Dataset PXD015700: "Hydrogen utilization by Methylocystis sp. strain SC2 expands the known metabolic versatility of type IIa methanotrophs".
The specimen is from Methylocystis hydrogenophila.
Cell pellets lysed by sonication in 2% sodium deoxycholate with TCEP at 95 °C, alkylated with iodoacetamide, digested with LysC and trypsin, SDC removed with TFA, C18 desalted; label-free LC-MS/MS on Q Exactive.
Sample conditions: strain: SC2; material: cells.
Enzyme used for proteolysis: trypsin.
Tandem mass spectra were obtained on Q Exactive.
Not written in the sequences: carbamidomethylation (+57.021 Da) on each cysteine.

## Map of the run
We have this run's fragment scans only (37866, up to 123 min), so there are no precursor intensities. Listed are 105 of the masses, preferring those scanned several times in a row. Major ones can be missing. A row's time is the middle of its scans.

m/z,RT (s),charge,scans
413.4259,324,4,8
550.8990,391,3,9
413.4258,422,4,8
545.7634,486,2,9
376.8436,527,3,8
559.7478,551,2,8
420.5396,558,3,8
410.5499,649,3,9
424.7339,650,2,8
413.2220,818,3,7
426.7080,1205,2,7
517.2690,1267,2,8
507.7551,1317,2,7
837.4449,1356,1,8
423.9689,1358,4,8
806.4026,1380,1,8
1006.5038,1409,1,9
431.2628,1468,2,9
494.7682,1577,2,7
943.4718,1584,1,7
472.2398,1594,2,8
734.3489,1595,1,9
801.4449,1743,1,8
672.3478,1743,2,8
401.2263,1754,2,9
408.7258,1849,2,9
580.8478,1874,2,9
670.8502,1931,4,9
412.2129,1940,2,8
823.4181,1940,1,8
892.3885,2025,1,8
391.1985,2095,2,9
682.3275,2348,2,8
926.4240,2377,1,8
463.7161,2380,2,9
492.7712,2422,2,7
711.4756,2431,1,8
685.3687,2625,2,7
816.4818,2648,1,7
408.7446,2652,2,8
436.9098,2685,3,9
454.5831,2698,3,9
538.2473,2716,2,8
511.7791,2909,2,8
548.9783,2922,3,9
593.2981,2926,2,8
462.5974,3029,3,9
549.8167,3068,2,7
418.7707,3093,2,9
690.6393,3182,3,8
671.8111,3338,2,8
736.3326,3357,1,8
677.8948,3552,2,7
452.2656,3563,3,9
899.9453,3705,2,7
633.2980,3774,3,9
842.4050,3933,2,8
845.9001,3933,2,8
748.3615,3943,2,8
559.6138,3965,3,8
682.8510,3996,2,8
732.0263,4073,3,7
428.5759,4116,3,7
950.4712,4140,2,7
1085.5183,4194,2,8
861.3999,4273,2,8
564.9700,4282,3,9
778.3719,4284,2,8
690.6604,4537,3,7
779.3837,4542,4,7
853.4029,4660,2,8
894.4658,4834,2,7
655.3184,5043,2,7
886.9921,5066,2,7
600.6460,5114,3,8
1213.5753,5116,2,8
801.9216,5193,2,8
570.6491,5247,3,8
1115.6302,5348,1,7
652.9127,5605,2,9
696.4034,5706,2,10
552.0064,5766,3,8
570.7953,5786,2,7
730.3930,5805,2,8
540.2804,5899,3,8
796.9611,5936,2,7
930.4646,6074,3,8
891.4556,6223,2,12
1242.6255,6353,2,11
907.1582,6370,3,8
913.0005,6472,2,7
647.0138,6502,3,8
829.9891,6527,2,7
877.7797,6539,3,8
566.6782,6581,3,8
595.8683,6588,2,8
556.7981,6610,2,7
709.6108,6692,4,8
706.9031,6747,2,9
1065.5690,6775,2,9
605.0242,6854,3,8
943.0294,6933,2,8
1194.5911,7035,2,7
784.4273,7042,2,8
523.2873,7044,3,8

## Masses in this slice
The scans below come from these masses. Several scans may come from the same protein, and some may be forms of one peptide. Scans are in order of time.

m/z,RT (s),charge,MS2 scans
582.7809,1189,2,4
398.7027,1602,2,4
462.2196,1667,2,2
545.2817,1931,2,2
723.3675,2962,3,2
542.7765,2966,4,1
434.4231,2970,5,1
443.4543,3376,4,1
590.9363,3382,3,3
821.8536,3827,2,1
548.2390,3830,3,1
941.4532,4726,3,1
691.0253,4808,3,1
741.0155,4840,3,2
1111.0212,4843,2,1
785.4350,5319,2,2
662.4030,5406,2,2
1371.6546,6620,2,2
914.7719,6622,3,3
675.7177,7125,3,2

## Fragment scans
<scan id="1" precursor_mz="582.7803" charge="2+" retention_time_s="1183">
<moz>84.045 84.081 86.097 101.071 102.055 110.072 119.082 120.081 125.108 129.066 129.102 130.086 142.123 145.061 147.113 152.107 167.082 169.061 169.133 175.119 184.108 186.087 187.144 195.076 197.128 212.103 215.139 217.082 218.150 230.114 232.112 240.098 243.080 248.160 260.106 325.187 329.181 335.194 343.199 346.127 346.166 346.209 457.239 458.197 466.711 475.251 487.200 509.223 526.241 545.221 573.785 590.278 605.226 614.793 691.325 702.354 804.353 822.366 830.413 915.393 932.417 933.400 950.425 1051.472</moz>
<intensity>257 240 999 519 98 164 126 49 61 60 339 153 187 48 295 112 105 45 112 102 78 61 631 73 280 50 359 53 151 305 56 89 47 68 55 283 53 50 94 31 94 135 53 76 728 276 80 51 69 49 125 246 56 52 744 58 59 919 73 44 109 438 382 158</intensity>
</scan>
Interpretation: LTQMTDEQAK, probability 99%
From: Adenosylhomocysteinase (ahcY, A0A3G8M056, Methylocystis rosea)
Peak assignments:
147.113 y1
218.150 y2
346.209 y3
475.251 y4
590.278 y5
691.325 y6
346.166 y6++
822.366 y7
950.425 y8
1051.472 y9
526.241 y9++
215.139 b2
343.199 b3
129.102 y1-H2O
130.086 y1-NH3
329.181 y3-NH3
457.239 y4-H2O
804.353 y7-H2O
932.417 y8-H2O
933.400 y8-NH3
466.711 y8-H2O++
197.128 b2-H2O
325.187 b3-H2O
187.144 a2
212.103 int TQ-H2O
217.082 int TD
230.114 int TQ
232.112 int QM-CO
260.106 int QM
346.127 int TDE
84.045 imm E-H2O
84.081 imm K-NH3
86.097 imm L/I
101.071 imm Q
102.055 imm E

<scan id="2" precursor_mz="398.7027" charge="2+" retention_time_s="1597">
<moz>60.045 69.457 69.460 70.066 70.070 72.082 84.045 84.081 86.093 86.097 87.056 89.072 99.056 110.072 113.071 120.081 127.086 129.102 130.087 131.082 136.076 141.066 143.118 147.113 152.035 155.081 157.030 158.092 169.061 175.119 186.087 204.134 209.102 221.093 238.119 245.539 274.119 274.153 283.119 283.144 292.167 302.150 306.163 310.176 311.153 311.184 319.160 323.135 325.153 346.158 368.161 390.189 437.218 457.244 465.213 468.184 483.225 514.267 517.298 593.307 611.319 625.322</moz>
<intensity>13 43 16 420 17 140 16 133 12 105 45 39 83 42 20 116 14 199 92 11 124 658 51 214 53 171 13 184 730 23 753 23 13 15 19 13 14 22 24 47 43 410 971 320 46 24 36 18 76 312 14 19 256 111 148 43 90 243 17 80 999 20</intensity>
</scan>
Interpretation: ANPGFYK, probability 99%
From: Adenosylhomocysteinase (ahcY, A0A3G8M056, Methylocystis rosea)
Peak assignments:
147.113 y1
310.176 y2
457.244 y3
514.267 y4
611.319 y5
306.163 y5++
186.087 b2
129.102 y1-H2O
130.087 y1-NH3
292.167 y2-H2O
169.061 b2-NH3
323.135 b4-NH3
158.092 a2
390.189 precursor-NH3++
127.086 int PG-CO
155.081 int PG
302.150 int PGF
368.161 int GFY
465.213 int PGFY
70.066 imm P
84.081 imm K-NH3
87.056 imm N
120.081 imm F
136.076 imm Y

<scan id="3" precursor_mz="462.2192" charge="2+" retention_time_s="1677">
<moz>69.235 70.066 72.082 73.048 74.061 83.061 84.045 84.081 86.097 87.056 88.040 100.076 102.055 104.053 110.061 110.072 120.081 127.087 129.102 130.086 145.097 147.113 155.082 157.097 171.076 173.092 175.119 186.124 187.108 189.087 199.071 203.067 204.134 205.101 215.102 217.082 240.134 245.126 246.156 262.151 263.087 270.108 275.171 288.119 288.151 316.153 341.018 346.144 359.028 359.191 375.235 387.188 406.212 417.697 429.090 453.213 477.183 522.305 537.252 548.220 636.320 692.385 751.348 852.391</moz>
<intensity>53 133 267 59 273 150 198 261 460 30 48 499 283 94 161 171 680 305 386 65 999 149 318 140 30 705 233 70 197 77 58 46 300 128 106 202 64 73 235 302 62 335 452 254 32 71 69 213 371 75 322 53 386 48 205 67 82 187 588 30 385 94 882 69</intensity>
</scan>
Interpretation: ATDVMMAGK, probability 99%
From: Adenosylhomocysteinase (ahcY, A0A3G8M056, Methylocystis rosea)
Peak assignments:
147.113 y1
204.134 y2
275.171 y3
406.212 y4
537.252 y5
636.320 y6
751.348 y7
852.391 y8
173.092 b2
288.119 b3
387.188 b4
129.102 y1-H2O
130.086 y1-NH3
186.124 y2-H2O
187.108 y2-NH3
417.697 y8-H2O++
155.082 b2-H2O
270.108 b3-H2O
145.097 a2
359.191 a4
453.213 precursor-H2O++
189.087 int TD-CO
199.071 int TD-H2O
215.102 int DV
217.082 int TD
263.087 int MM
316.153 int TDV
346.144 int DVM
477.183 int DVMM
72.082 imm V
74.061 imm T
84.081 imm K-NH3
88.040 imm D
104.053 imm M

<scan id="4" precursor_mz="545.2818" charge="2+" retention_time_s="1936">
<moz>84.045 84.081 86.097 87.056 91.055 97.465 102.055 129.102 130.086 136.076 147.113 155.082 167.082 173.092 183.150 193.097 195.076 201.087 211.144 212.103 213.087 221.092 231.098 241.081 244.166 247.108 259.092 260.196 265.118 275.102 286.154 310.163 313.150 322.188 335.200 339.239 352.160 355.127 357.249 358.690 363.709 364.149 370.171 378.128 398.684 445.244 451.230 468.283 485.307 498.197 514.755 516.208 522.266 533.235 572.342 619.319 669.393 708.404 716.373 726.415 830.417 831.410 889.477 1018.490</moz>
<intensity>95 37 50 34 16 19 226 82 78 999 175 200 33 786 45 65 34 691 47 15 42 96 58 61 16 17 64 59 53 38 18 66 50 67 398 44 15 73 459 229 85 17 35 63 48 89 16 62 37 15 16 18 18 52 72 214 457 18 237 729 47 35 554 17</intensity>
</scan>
Interpretation: AEYGPSQPLK, probability 99%
From: a variant or close relative of Adenosylhomocysteinase (ahcY, A0A3G8M056, Methylocystis rosea)
Peak assignments:
147.113 y1
260.196 y2
357.249 y3
485.307 y4
572.342 y5
669.393 y6
335.200 y6++
726.415 y7
363.709 y7++
889.477 y8
445.244 y8++
201.087 b2
364.149 b3
129.102 y1-H2O
130.086 y1-NH3
339.239 y3-H2O
468.283 y4-NH3
708.404 y7-H2O
173.092 a2
155.082 int GP
183.150 int PL-CO
193.097 int YG-CO
211.144 int PL
221.092 int YG
313.150 int PSQ
370.171 int GPSQ
84.045 imm E-H2O
84.081 imm K-NH3
86.097 imm L/I
102.055 imm E
136.076 imm Y

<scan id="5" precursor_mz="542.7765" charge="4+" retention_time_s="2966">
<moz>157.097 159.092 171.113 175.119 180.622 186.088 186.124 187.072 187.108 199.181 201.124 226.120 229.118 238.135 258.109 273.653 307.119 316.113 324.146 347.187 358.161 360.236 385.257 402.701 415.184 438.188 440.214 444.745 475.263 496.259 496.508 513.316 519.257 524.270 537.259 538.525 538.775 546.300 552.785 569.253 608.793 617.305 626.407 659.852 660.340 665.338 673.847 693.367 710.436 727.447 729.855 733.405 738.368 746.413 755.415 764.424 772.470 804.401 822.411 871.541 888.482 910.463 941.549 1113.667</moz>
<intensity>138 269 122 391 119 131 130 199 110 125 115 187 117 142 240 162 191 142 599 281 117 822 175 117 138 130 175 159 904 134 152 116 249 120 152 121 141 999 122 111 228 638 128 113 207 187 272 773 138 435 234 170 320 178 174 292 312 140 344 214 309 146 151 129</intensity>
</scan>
Interpretation: WHNVKPQVDEIEFADGKR, probability 99%
From: Adenosylhomocysteinase (ahcY, A0A3G8M056, Methylocystis rosea)
Peak assignments:
175.119 y1
360.236 y3
180.622 y3++
475.263 y4
238.135 y4++
159.092 y4+++
546.300 y5
273.653 y5++
693.367 y6
347.187 y6++
822.411 y7
496.259 y17++++
324.146 b2
438.188 b3
537.259 b4
552.785 b9++
617.305 b10++
673.847 b11++
738.368 b12++
804.401 y7-H2O
402.701 y7-H2O++
608.793 b10-NH3++
729.855 b12-NH3++
538.525 precursor-NH3++++
186.124 int GK
187.072 int AD
226.120 int PQ
358.161 int DEI
440.214 int PQVD
569.253 int PQVDE
496.508 y17++++ isotope
538.775 precursor-NH3++++ isotope
Probable co-eluting peptide: VGEEVEIVGIRPTTK/3 at m/z 542.97, with b2 157.097, b4 415.184, y7 772.470, y8 871.541, y10 1113.667

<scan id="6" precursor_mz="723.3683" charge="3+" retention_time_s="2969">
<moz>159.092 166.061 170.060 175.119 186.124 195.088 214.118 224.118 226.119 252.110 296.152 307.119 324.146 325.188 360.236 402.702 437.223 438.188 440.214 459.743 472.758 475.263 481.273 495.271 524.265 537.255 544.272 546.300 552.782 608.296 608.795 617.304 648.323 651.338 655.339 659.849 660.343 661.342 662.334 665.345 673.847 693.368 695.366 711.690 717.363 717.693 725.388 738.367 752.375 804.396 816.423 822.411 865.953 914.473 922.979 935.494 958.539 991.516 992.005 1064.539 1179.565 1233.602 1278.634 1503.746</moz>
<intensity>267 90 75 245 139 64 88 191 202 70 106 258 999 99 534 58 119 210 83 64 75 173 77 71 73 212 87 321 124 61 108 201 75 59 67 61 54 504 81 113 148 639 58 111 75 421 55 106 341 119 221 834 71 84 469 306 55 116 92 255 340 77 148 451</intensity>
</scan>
The same neutral mass as scan 5, at another charge and at about the same time. The peaks in common include that scan's b11++, b12++, y1, y3, y4, y5, y6 and y7.
Interpretation: WHNVKPQVDEIEFADGKR, probability 99%
From: Adenosylhomocysteinase (ahcY, A0A3G8M056, Methylocystis rosea)
Peak assignments:
175.119 y1
360.236 y3
475.263 y4
546.300 y5
693.368 y6
822.411 y7
935.494 y8
1064.539 y9
1179.565 y10
1278.634 y11
1503.746 y13
752.375 y13++
816.423 y14++
865.953 y15++
922.979 y16++
991.516 y17++
661.342 y17+++
324.146 b2
438.188 b3
537.255 b4
665.345 b5
495.271 b8++
552.782 b9++
1233.602 b10
617.304 b10++
673.847 b11++
738.367 b12++
804.396 y7-H2O
402.702 y7-H2O++
914.473 y16-NH3++
648.323 b5-NH3
437.223 b7-NH3++
544.272 b9-NH3++
608.296 b10-H2O++
608.795 b10-NH3++
296.152 a2
717.363 precursor-H2O+++
717.693 precursor-NH3+++
186.124 int GK
214.118 int NV
226.119 int PQ
252.110 int HN
325.188 int PQV
440.214 int PQVD
159.092 imm W

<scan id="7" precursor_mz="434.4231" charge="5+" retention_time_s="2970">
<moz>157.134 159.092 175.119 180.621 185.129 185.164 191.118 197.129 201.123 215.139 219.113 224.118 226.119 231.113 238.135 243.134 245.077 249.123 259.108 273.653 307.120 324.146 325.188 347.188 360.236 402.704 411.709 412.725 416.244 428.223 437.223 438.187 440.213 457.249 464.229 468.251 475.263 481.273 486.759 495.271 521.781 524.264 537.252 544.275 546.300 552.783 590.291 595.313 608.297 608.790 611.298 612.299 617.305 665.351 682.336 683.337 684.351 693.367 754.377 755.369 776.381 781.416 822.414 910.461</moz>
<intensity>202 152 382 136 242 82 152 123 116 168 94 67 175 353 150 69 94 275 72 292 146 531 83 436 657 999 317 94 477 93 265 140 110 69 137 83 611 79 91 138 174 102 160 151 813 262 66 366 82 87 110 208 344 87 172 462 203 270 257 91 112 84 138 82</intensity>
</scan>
Same neutral mass as scan 5, at another charge and at about the same time. The peaks in common include that scan's y4, y4++, y4+++, y5, y5++, y6, y6++ and y7.
Interpretation: WHNVKPQVDEIEFADGKR, probability 99%
From: Adenosylhomocysteinase (ahcY, A0A3G8M056, Methylocystis rosea)
Peak assignments:
175.119 y1
360.236 y3
180.621 y3++
475.263 y4
238.135 y4++
159.092 y4+++
546.300 y5
273.653 y5++
693.367 y6
347.188 y6++
822.414 y7
411.709 y7++
468.251 y8++
590.291 y10++
324.146 b2
438.187 b3
537.252 b4
665.351 b5
495.271 b8++
552.783 b9++
617.305 b10++
457.249 y4-H2O
402.704 y7-H2O++
524.264 y9-NH3++
437.223 b7-NH3++
486.759 b8-NH3++
544.275 b9-NH3++
608.297 b10-H2O++
608.790 b10-NH3++
191.118 int FA-CO
215.139 int EI-CO
219.113 int FA
226.119 int PQ
243.134 int EI
245.077 int DE
325.188 int PQV
440.213 int PQVD

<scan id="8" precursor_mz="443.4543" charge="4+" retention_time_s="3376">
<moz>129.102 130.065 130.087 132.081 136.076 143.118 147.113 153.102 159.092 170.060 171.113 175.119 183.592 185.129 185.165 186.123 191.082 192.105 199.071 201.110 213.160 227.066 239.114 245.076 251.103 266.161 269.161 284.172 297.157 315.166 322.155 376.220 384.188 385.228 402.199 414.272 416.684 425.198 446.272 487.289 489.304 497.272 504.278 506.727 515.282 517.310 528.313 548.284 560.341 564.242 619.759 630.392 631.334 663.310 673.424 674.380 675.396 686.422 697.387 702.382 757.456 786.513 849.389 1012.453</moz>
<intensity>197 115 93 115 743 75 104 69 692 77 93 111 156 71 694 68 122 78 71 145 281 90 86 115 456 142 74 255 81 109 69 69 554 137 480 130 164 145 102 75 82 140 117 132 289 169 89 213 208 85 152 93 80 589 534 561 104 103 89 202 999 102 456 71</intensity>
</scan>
Interpretation: KGESLEDYWDYTHK, probability 99%
From: Adenosylhomocysteinase (ahcY, A0A3G8M056, Methylocystis rosea)
Peak assignments:
147.113 y1
284.172 y2
548.284 y4
663.310 y5
849.389 y6
425.198 y6++
1012.453 y7
506.727 y7++
564.242 y8++
186.123 b2
315.166 b3
402.199 b4
515.282 b5
129.102 y1-H2O
130.087 y1-NH3
266.161 y2-H2O
416.684 y6-NH3++
619.759 y9-H2O++
297.157 b3-H2O
384.188 b4-H2O
497.272 b5-H2O
487.289 a5
227.066 int ED-H2O
239.114 int TH
245.076 int ED
136.076 imm Y
159.092 imm W

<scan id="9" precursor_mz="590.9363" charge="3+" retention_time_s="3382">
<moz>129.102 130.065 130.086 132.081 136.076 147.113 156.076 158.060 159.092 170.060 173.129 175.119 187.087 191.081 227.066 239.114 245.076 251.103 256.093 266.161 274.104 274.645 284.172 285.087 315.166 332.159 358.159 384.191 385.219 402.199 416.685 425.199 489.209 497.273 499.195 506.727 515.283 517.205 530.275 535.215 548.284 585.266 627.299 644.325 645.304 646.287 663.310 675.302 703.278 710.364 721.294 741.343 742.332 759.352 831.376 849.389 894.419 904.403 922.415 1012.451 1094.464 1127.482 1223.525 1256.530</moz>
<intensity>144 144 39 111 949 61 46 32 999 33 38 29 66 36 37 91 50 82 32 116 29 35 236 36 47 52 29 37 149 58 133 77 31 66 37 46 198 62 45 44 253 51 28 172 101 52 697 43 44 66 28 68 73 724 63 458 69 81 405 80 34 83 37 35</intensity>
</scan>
Same neutral mass as scan 8, in a different charge state and at about the same time. The peaks in common include that scan's y1, y2, y4, y5, y6, y6++, y7 and y7++.
Interpretation: KGESLEDYWDYTHK, probability 99%
From: Adenosylhomocysteinase (ahcY, A0A3G8M056, Methylocystis rosea)
Peak assignments:
147.113 y1
284.172 y2
385.219 y3
548.284 y4
274.645 y4++
663.310 y5
332.159 y5++
849.389 y6
425.199 y6++
1012.451 y7
506.727 y7++
1127.482 y8
1256.530 y9
315.166 b3
402.199 b4
515.283 b5
644.325 b6
759.352 b7
922.415 b8
1223.525 b10
129.102 y1-H2O
130.086 y1-NH3
266.161 y2-H2O
530.275 y4-H2O
645.304 y5-H2O
646.287 y5-NH3
831.376 y6-H2O
416.685 y6-NH3++
384.191 b4-H2O
497.273 b5-H2O
627.299 b6-NH3
741.343 b7-H2O
742.332 b7-NH3
904.403 b8-H2O
894.419 a8
585.266 precursor-NH3+++
227.066 int ED-H2O
239.114 int TH
245.076 int ED
256.093 int GES-H2O
274.104 int GES
358.159 int LED
517.205 int DYTH
136.076 imm Y
159.092 imm W

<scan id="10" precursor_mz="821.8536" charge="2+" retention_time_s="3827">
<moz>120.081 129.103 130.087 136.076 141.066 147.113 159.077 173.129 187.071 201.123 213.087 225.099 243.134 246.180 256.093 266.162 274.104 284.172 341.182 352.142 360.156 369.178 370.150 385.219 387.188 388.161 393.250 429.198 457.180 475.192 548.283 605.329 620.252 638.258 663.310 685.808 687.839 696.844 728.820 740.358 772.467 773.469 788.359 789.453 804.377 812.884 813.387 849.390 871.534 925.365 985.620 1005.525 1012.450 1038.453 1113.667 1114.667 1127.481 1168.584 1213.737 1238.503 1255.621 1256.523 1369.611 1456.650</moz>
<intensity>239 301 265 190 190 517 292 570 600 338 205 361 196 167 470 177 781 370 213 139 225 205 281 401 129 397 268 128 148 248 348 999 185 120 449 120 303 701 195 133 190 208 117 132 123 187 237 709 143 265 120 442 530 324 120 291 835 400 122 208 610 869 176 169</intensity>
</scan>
Compared with scan 9, this peptide measures about 128.09 Da lighter. Shared peaks include that scan's y2, y3, y4, y5, y6, y7, y8 and y9. Shifted by that mass: scan 9's b3 to 187.071 (b2 here), b4 to 274.104 (b3 here), b5 to 387.188 (b4 here).
Interpretation: GESLEDYWDYTHK, probability 99%
From: Adenosylhomocysteinase (ahcY, A0A3G8M056, Methylocystis rosea)
Peak assignments:
147.113 y1
284.172 y2
385.219 y3
548.283 y4
663.310 y5
849.390 y6
1012.450 y7
1127.481 y8
1256.523 y9
1369.611 y10
1456.650 y11
728.820 y11++
187.071 b2
274.104 b3
387.188 b4
129.103 y1-H2O
130.087 y1-NH3
266.162 y2-H2O
1238.503 y9-H2O
620.252 y9-NH3++
256.093 b3-H2O
369.178 b4-H2O
159.077 a2
173.129 int SL-CO
201.123 int SL
243.134 int LE
136.076 imm Y

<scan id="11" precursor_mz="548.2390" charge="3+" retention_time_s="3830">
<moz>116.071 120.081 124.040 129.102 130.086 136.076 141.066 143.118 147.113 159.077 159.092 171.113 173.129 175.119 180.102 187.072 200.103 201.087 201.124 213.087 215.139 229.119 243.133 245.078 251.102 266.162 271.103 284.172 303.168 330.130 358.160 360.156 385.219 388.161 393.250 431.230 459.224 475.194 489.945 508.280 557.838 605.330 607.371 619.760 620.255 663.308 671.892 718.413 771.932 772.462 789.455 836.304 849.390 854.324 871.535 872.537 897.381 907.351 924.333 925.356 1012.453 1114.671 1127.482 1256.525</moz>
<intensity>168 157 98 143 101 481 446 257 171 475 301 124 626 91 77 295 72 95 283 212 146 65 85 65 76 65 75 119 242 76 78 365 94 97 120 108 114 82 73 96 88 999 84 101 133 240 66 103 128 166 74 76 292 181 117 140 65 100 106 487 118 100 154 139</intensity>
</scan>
The same neutral mass as scan 10, at another charge and at about the same time. Shared peaks include that scan's y1, y2, y3, y5, y6, y7, y8 and y9.
Interpretation: GESLEDYWDYTHK, probability 99%
From: Adenosylhomocysteinase (ahcY, A0A3G8M056, Methylocystis rosea)
Peak assignments:
147.113 y1
284.172 y2
385.219 y3
663.308 y5
849.390 y6
1012.453 y7
1127.482 y8
1256.525 y9
187.072 b2
129.102 y1-H2O
130.086 y1-NH3
266.162 y2-H2O
619.760 y9-H2O++
620.255 y9-NH3++
159.077 a2
358.160 int LED
136.076 imm Y
159.092 imm W
Probable co-eluting peptide: YSHSYSEALPDFVK/3 at m/z 548.26, with b2 251.102, b3 388.161, y3 393.250, b4 475.194, y4 508.280, y5 605.330, y6 718.413, y7 789.455

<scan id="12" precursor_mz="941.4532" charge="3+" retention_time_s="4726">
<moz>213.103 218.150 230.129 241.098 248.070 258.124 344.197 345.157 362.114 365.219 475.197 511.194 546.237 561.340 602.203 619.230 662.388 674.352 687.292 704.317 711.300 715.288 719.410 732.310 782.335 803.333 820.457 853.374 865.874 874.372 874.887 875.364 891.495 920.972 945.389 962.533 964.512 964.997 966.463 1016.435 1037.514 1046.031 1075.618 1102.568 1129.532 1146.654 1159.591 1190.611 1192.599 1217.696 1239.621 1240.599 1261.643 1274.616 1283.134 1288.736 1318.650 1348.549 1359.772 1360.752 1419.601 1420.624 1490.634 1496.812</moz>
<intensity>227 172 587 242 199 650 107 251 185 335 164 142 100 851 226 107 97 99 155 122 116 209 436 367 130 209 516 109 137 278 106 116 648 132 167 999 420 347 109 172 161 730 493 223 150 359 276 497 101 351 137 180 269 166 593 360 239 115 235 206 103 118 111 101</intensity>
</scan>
Interpretation: WASCNIYSTQDHAAAAIAATGTPVFAK, probability 99%
From: Adenosylhomocysteinase (ahcY, A0A3G8M056, Methylocystis rosea)
Peak assignments:
218.150 y2
365.219 y3
561.340 y5
662.388 y6
719.410 y7
820.457 y8
891.495 y9
962.533 y10
1075.618 y11
1146.654 y12
1217.696 y13
1288.736 y14
1359.772 y15
1496.812 y16
920.972 y19++
964.512 y20++
1046.031 y21++
1102.568 y22++
1159.591 y23++
1239.621 y24++
1283.134 y25++
1318.650 y26++
258.124 b2
345.157 b3
619.230 b5
732.310 b6
803.333 b14++
874.372 b16++
1037.514 y21-NH3++
1274.616 y25-NH3++
602.203 b5-NH3
715.288 b6-NH3
865.874 b16-NH3++
230.129 a2
704.317 a6
248.070 int SC
344.197 int PVF
362.114 int SCN
475.197 int SCNI

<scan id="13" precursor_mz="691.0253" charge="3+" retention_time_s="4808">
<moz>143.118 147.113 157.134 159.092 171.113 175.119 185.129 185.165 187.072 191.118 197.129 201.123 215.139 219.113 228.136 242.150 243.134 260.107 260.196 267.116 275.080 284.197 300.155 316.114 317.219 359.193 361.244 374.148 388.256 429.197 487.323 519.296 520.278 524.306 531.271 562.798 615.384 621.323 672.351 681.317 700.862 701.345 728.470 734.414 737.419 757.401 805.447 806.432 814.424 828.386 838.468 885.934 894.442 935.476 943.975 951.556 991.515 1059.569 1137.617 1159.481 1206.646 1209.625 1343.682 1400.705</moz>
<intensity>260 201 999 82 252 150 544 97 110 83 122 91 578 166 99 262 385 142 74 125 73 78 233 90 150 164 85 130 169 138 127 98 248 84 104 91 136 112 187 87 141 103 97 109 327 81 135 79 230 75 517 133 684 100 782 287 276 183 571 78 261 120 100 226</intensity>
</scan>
Interpretation: AIVCNIGHFDSEIQVAGLK, probability 99%
From: Adenosylhomocysteinase (ahcY, A0A3G8M056, Methylocystis rosea)
Peak assignments:
147.113 y1
260.196 y2
317.219 y3
388.256 y4
487.323 y5
615.384 y6
728.470 y7
1059.569 y10
1206.646 y11
672.351 y12++
1400.705 y13
700.862 y13++
757.401 y14++
814.424 y15++
894.442 y16++
943.975 y17++
185.129 b2
284.197 b3
885.934 y16-NH3++
991.515 y18-H2O++
157.134 a2
143.118 int IG-CO
171.113 int IG
215.139 int EI-CO
228.136 int NI
242.150 int IQ
243.134 int EI
260.107 int VC
275.080 int CN
374.148 int VCN

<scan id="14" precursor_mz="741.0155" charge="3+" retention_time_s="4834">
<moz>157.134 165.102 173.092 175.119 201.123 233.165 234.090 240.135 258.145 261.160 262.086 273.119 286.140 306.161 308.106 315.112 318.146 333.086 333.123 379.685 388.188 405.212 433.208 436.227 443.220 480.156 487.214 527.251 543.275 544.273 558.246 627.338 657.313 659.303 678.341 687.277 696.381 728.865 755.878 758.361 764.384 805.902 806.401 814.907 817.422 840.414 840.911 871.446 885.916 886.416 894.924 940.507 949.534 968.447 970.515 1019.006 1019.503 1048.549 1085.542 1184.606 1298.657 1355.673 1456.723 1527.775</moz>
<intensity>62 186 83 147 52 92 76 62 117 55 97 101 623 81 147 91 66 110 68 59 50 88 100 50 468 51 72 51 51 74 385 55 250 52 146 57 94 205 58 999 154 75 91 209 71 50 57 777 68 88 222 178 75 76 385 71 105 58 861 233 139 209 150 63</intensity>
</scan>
Interpretation: GDIFCTATGNVDVITVDHMR, probability 99%
From: Adenosylhomocysteinase (ahcY, A0A3G8M056, Methylocystis rosea)
Peak assignments:
175.119 y1
306.161 y2
443.220 y3
558.246 y4
657.313 y5
758.361 y6
379.685 y6++
871.446 y7
436.227 y7++
970.515 y8
1085.542 y9
543.275 y9++
1184.606 y10
1298.657 y11
1355.673 y12
678.341 y12++
1456.723 y13
728.865 y13++
764.384 y14++
814.907 y15++
894.924 y16++
286.140 b3
433.208 b4
805.902 y15-H2O++
806.401 y15-NH3++
885.916 y16-H2O++
886.416 y16-NH3++
258.145 a3
405.212 a4
173.092 int TA
201.123 int TV
233.165 int IF-CO
234.090 int CT-CO
261.160 int IF
262.086 int CT
273.119 int TGN
308.106 int FC
315.112 int CTA-H2O
333.123 int CTA

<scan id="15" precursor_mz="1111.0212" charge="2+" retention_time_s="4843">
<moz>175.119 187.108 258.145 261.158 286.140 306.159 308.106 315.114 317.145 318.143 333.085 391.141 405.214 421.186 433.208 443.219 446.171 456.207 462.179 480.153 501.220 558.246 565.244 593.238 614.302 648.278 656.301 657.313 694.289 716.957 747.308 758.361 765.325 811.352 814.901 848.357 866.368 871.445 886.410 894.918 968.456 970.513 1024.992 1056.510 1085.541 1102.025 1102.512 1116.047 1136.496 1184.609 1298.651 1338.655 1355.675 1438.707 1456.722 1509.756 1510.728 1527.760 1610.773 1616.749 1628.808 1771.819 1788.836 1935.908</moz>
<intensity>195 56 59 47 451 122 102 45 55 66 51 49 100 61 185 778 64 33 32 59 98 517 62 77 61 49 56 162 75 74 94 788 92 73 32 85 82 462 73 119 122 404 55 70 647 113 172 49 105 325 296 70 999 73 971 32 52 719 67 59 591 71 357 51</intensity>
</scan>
The same neutral mass as scan 14, in a different charge state and at about the same time. The peaks in common include scan 14's y8, y9, y10, y11, y12, y13, y15++ and y16++.
Interpretation: GDIFCTATGNVDVITVDHMR, probability 99%
From: Adenosylhomocysteinase (ahcY, A0A3G8M056, Methylocystis rosea)
Peak assignments:
175.119 y1
306.159 y2
443.219 y3
558.246 y4
657.313 y5
758.361 y6
871.445 y7
970.513 y8
1085.541 y9
1184.609 y10
1298.651 y11
1355.675 y12
1456.722 y13
1527.760 y14
1628.808 y15
814.901 y15++
1788.836 y16
894.918 y16++
1935.908 y17
968.456 y17++
1024.992 y18++
286.140 b3
433.208 b4
593.238 b5
694.289 b6
765.325 b7
866.368 b8
1136.496 b11
1338.655 y12-NH3
1438.707 y13-H2O
1509.756 y14-H2O
1510.728 y14-NH3
1771.819 y16-NH3
886.410 y16-NH3++
747.308 b7-H2O
848.357 b8-H2O
258.145 a3
405.214 a4
565.244 a5
1102.025 precursor-H2O++
1102.512 precursor-NH3++
261.158 int IF
308.106 int FC

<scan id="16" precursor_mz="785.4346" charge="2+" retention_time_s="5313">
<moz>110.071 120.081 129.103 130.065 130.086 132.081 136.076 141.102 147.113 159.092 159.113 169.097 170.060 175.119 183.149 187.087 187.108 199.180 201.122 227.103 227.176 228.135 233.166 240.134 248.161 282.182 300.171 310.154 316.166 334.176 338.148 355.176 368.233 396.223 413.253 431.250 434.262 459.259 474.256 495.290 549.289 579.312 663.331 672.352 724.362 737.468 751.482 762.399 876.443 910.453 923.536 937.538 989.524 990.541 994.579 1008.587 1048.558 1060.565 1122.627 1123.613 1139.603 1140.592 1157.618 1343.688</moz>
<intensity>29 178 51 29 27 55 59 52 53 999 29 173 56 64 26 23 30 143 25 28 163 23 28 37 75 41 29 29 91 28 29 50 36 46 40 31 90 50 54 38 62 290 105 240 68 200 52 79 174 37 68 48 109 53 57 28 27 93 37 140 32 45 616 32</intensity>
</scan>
Interpretation: LLWPAINVNDSVTK, probability 99%
From: Adenosylhomocysteinase (ahcY, A0A3G8M056, Methylocystis rosea)
Peak assignments:
147.113 y1
248.161 y2
434.262 y4
549.289 y5
663.331 y6
762.399 y7
876.443 y8
989.524 y9
1060.565 y10
1157.618 y11
579.312 y11++
1343.688 y12
672.352 y12++
227.176 b2
413.253 b3
129.103 y1-H2O
130.086 y1-NH3
1139.603 y11-H2O
1140.592 y11-NH3
199.180 a2
141.102 int PA-CO
159.113 int SV-CO
169.097 int PA
187.108 int SV
201.122 int VT
228.135 int IN
282.182 int PAI
300.171 int LW
355.176 int WPA
396.223 int PAIN
495.290 int PAINV
159.092 imm W

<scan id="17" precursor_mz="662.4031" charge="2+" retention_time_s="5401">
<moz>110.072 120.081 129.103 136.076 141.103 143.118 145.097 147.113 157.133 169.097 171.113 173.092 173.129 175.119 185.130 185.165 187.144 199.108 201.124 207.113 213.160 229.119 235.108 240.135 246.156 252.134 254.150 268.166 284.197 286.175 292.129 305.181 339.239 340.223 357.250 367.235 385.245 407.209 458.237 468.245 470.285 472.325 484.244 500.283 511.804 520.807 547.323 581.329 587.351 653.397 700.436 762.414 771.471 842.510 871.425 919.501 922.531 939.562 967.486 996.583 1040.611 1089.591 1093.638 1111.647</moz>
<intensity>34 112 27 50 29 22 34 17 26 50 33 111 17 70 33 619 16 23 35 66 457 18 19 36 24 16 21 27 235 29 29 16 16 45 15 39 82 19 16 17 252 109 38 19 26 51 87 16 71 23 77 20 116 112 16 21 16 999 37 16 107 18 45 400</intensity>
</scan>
Interpretation: VIATPAALDLIAR, probability 99%
From: DUF779 domain-containing protein (F7D13_06015, A0ABX6EFQ1, Methylocystis rosea)
Peak assignments:
175.119 y1
246.156 y2
472.325 y4
587.351 y5
700.436 y6
771.471 y7
842.510 y8
939.562 y9
470.285 y9++
1040.611 y10
520.807 y10++
1111.647 y11
213.160 b2
284.197 b3
385.245 b4
922.531 y9-NH3
511.804 y10-H2O++
1093.638 y11-H2O
547.323 y11-H2O++
367.235 b4-H2O
185.165 a2
357.250 a4
653.397 precursor-H2O++
141.103 int PA-CO
145.097 int AT-CO
157.133 int IA-CO
169.097 int PA
171.113 int TP-CO
173.092 int AT
185.130 int IA
199.108 int TP
201.124 int LD-CO
229.119 int LD
240.135 int PAA
268.166 int IAT-H2O
286.175 int IAT
468.245 int PAALD
581.329 int PAALDL

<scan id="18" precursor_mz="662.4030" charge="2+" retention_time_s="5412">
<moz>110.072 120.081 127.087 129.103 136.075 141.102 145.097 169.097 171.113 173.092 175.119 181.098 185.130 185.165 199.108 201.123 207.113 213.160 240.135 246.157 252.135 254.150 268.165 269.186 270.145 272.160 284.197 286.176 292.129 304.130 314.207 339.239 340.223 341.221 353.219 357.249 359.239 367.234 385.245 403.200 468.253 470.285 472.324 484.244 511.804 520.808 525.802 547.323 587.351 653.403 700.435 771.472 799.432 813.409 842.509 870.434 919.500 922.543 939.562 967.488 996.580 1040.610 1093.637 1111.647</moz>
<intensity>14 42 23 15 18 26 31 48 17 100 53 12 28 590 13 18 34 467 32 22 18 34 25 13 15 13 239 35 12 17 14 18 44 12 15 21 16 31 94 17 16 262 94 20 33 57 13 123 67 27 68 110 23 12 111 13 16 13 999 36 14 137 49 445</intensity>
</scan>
Same precursor as scan 17 and at about the same time. The peaks in common include that scan's y6, y7, y8, y9, y9++, y10, y10++ and y11.
Interpretation: VIATPAALDLIAR, probability 99%
From: DUF779 domain-containing protein (F7D13_06015, A0ABX6EFQ1, Methylocystis rosea)
Peak assignments:
175.119 y1
246.157 y2
359.239 y3
472.324 y4
587.351 y5
700.435 y6
771.472 y7
842.509 y8
939.562 y9
470.285 y9++
1040.610 y10
520.808 y10++
1111.647 y11
213.160 b2
284.197 b3
385.245 b4
922.543 y9-NH3
511.804 y10-H2O++
1093.637 y11-H2O
547.323 y11-H2O++
367.234 b4-H2O
185.165 a2
357.249 a4
653.403 precursor-H2O++
141.102 int PA-CO
145.097 int AT-CO
169.097 int PA
171.113 int TP-CO
173.092 int AT
181.098 int TP-H2O
185.130 int IA
199.108 int TP
240.135 int PAA
252.135 int ATP-H2O
268.165 int IAT-H2O
270.145 int ATP
286.176 int IAT
353.219 int PAAL

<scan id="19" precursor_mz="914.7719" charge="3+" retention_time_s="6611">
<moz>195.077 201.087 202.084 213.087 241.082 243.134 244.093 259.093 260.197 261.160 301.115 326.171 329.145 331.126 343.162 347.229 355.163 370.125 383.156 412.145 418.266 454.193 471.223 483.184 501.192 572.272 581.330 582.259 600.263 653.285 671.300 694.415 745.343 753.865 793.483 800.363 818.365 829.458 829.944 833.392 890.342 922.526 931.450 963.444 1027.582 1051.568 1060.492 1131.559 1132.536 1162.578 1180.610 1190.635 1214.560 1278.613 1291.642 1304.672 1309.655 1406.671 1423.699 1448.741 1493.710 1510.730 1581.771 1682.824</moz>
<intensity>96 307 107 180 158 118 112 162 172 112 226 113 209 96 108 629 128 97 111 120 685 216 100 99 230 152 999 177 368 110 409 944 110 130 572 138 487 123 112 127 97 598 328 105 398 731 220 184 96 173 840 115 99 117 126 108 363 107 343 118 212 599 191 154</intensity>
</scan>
Interpretation: AEQGDVAFLETASNEEEEVLYASIK, probability 99%
From: Adenosylhomocysteinase (ahcY, A0A3G8M056, Methylocystis rosea)
Peak assignments:
260.197 y2
347.229 y3
418.266 y4
581.330 y5
694.415 y6
793.483 y7
922.526 y8
1051.568 y9
1180.610 y10
1309.655 y11
1423.699 y12
1510.730 y13
1581.771 y14
1682.824 y15
201.087 b2
329.145 b3
501.192 b5
600.263 b6
671.300 b7
818.365 b8
931.450 b9
1060.492 b10
1291.642 y11-H2O
1406.671 y12-NH3
1493.710 y13-NH3
833.392 y15-NH3++
483.184 b5-H2O
653.285 b7-H2O
800.363 b8-H2O
1214.560 b12-H2O
572.272 a6
202.084 int SN
241.082 int EE-H2O
243.134 int LE
244.093 int NE
259.093 int EE
261.160 int FL
301.115 int QGD
331.126 int SNE
343.162 int GDVA

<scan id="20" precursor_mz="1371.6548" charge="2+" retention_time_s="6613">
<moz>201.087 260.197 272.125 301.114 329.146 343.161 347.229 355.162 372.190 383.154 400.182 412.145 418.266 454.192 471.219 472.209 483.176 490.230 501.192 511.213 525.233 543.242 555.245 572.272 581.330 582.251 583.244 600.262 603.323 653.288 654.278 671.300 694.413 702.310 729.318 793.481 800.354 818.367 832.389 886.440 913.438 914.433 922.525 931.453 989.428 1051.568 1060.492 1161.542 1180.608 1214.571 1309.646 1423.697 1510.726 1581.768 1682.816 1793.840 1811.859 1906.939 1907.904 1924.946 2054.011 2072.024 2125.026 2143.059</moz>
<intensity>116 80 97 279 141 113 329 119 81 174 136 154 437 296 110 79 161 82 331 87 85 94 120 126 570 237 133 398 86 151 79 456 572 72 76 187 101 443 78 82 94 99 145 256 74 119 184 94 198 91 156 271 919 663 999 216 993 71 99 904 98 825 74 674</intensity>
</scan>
The same neutral mass as scan 19, in a different charge state and at about the same time. The peaks in common include that scan's y8, y9, y10, y11, y12, y13, y14 and y15.
Interpretation: AEQGDVAFLETASNEEEEVLYASIK, probability 99%
From: Adenosylhomocysteinase (ahcY, A0A3G8M056, Methylocystis rosea)
Peak assignments:
260.197 y2
347.229 y3
418.266 y4
581.330 y5
694.413 y6
793.481 y7
922.525 y8
1051.568 y9
1180.608 y10
1309.646 y11
1423.697 y12
1510.726 y13
1581.768 y14
1682.816 y15
1811.859 y16
1924.946 y17
2072.024 y18
2143.059 y19
201.087 b2
329.146 b3
501.192 b5
600.262 b6
671.300 b7
818.367 b8
931.453 b9
1060.492 b10
1161.542 b11
1793.840 y16-H2O
1906.939 y17-H2O
1907.904 y17-NH3
2054.011 y18-H2O
2125.026 y19-H2O
582.251 b6-H2O
653.288 b7-H2O
654.278 b7-NH3
800.354 b8-H2O
913.438 b9-H2O
914.433 b9-NH3
1214.571 b12-H2O
272.125 int GDV
301.114 int QGD
343.161 int GDVA
400.182 int QGDV

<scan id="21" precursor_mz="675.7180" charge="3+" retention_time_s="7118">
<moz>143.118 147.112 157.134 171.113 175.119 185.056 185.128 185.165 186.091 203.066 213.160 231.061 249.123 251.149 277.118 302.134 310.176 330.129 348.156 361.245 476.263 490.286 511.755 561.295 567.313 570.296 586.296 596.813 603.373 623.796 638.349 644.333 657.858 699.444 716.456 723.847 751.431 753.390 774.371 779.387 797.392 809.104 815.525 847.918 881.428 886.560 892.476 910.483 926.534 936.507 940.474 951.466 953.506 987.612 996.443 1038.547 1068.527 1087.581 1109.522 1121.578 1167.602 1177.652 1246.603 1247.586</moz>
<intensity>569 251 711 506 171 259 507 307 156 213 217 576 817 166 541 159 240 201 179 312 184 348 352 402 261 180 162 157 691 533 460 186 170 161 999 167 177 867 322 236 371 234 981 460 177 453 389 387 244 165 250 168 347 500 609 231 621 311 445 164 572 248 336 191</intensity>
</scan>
Interpretation: VAGSLHMTIQTAVLIETLK, probability 99%
From: Adenosylhomocysteinase (ahcY, A0A3G8M056, Methylocystis rosea)
Peak assignments:
147.112 y1
361.245 y3
490.286 y4
603.373 y5
716.456 y6
815.525 y7
886.560 y8
987.612 y9
171.113 b2
797.392 b8
910.483 b9
1038.547 b10
570.296 b11++
779.387 b8-H2O
892.476 b9-H2O
1121.578 b11-H2O
561.295 b11-H2O++
596.813 b12-H2O++
143.118 a2

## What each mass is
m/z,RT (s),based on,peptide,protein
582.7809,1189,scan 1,LTQMTDEQAK,ahcY
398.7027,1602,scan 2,ANPGFYK,ahcY
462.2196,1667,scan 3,ATDVMMAGK,ahcY
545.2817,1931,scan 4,AEYGPSQPLK,a variant or close relative of ahcY
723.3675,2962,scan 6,WHNVKPQVDEIEFADGKR,ahcY
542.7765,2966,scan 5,WHNVKPQVDEIEFADGKR,ahcY
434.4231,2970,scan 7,WHNVKPQVDEIEFADGKR,ahcY
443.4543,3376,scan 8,KGESLEDYWDYTHK,ahcY
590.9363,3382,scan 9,KGESLEDYWDYTHK,ahcY
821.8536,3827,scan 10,GESLEDYWDYTHK,ahcY
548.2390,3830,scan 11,GESLEDYWDYTHK,ahcY
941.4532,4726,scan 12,WASCNIYSTQDHAAAAIAATGTPVFAK,ahcY
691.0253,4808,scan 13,AIVCNIGHFDSEIQVAGLK,ahcY
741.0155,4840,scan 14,GDIFCTATGNVDVITVDHMR,ahcY
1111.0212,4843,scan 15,GDIFCTATGNVDVITVDHMR,ahcY
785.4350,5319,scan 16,LLWPAINVNDSVTK,ahcY
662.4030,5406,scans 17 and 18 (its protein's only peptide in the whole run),VIATPAALDLIAR,DUF779 domain-containing protein (A0ABX6EFQ1) (rests on one peptide)
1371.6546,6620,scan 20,AEQGDVAFLETASNEEEEVLYASIK,ahcY
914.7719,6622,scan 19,AEQGDVAFLETASNEEEEVLYASIK,ahcY
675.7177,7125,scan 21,VAGSLHMTIQTAVLIETLK,ahcY

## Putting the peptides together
- Scans 1, 2, 3, 4, 5, 6, 7, 8, 9, 10, 11, 12, 13, 14, 15, 16, 19, 20 and 21: 13 peptides of Adenosylhomocysteinase (ahcY, A0A3G8M056, Methylocystis rosea) or of its close relatives.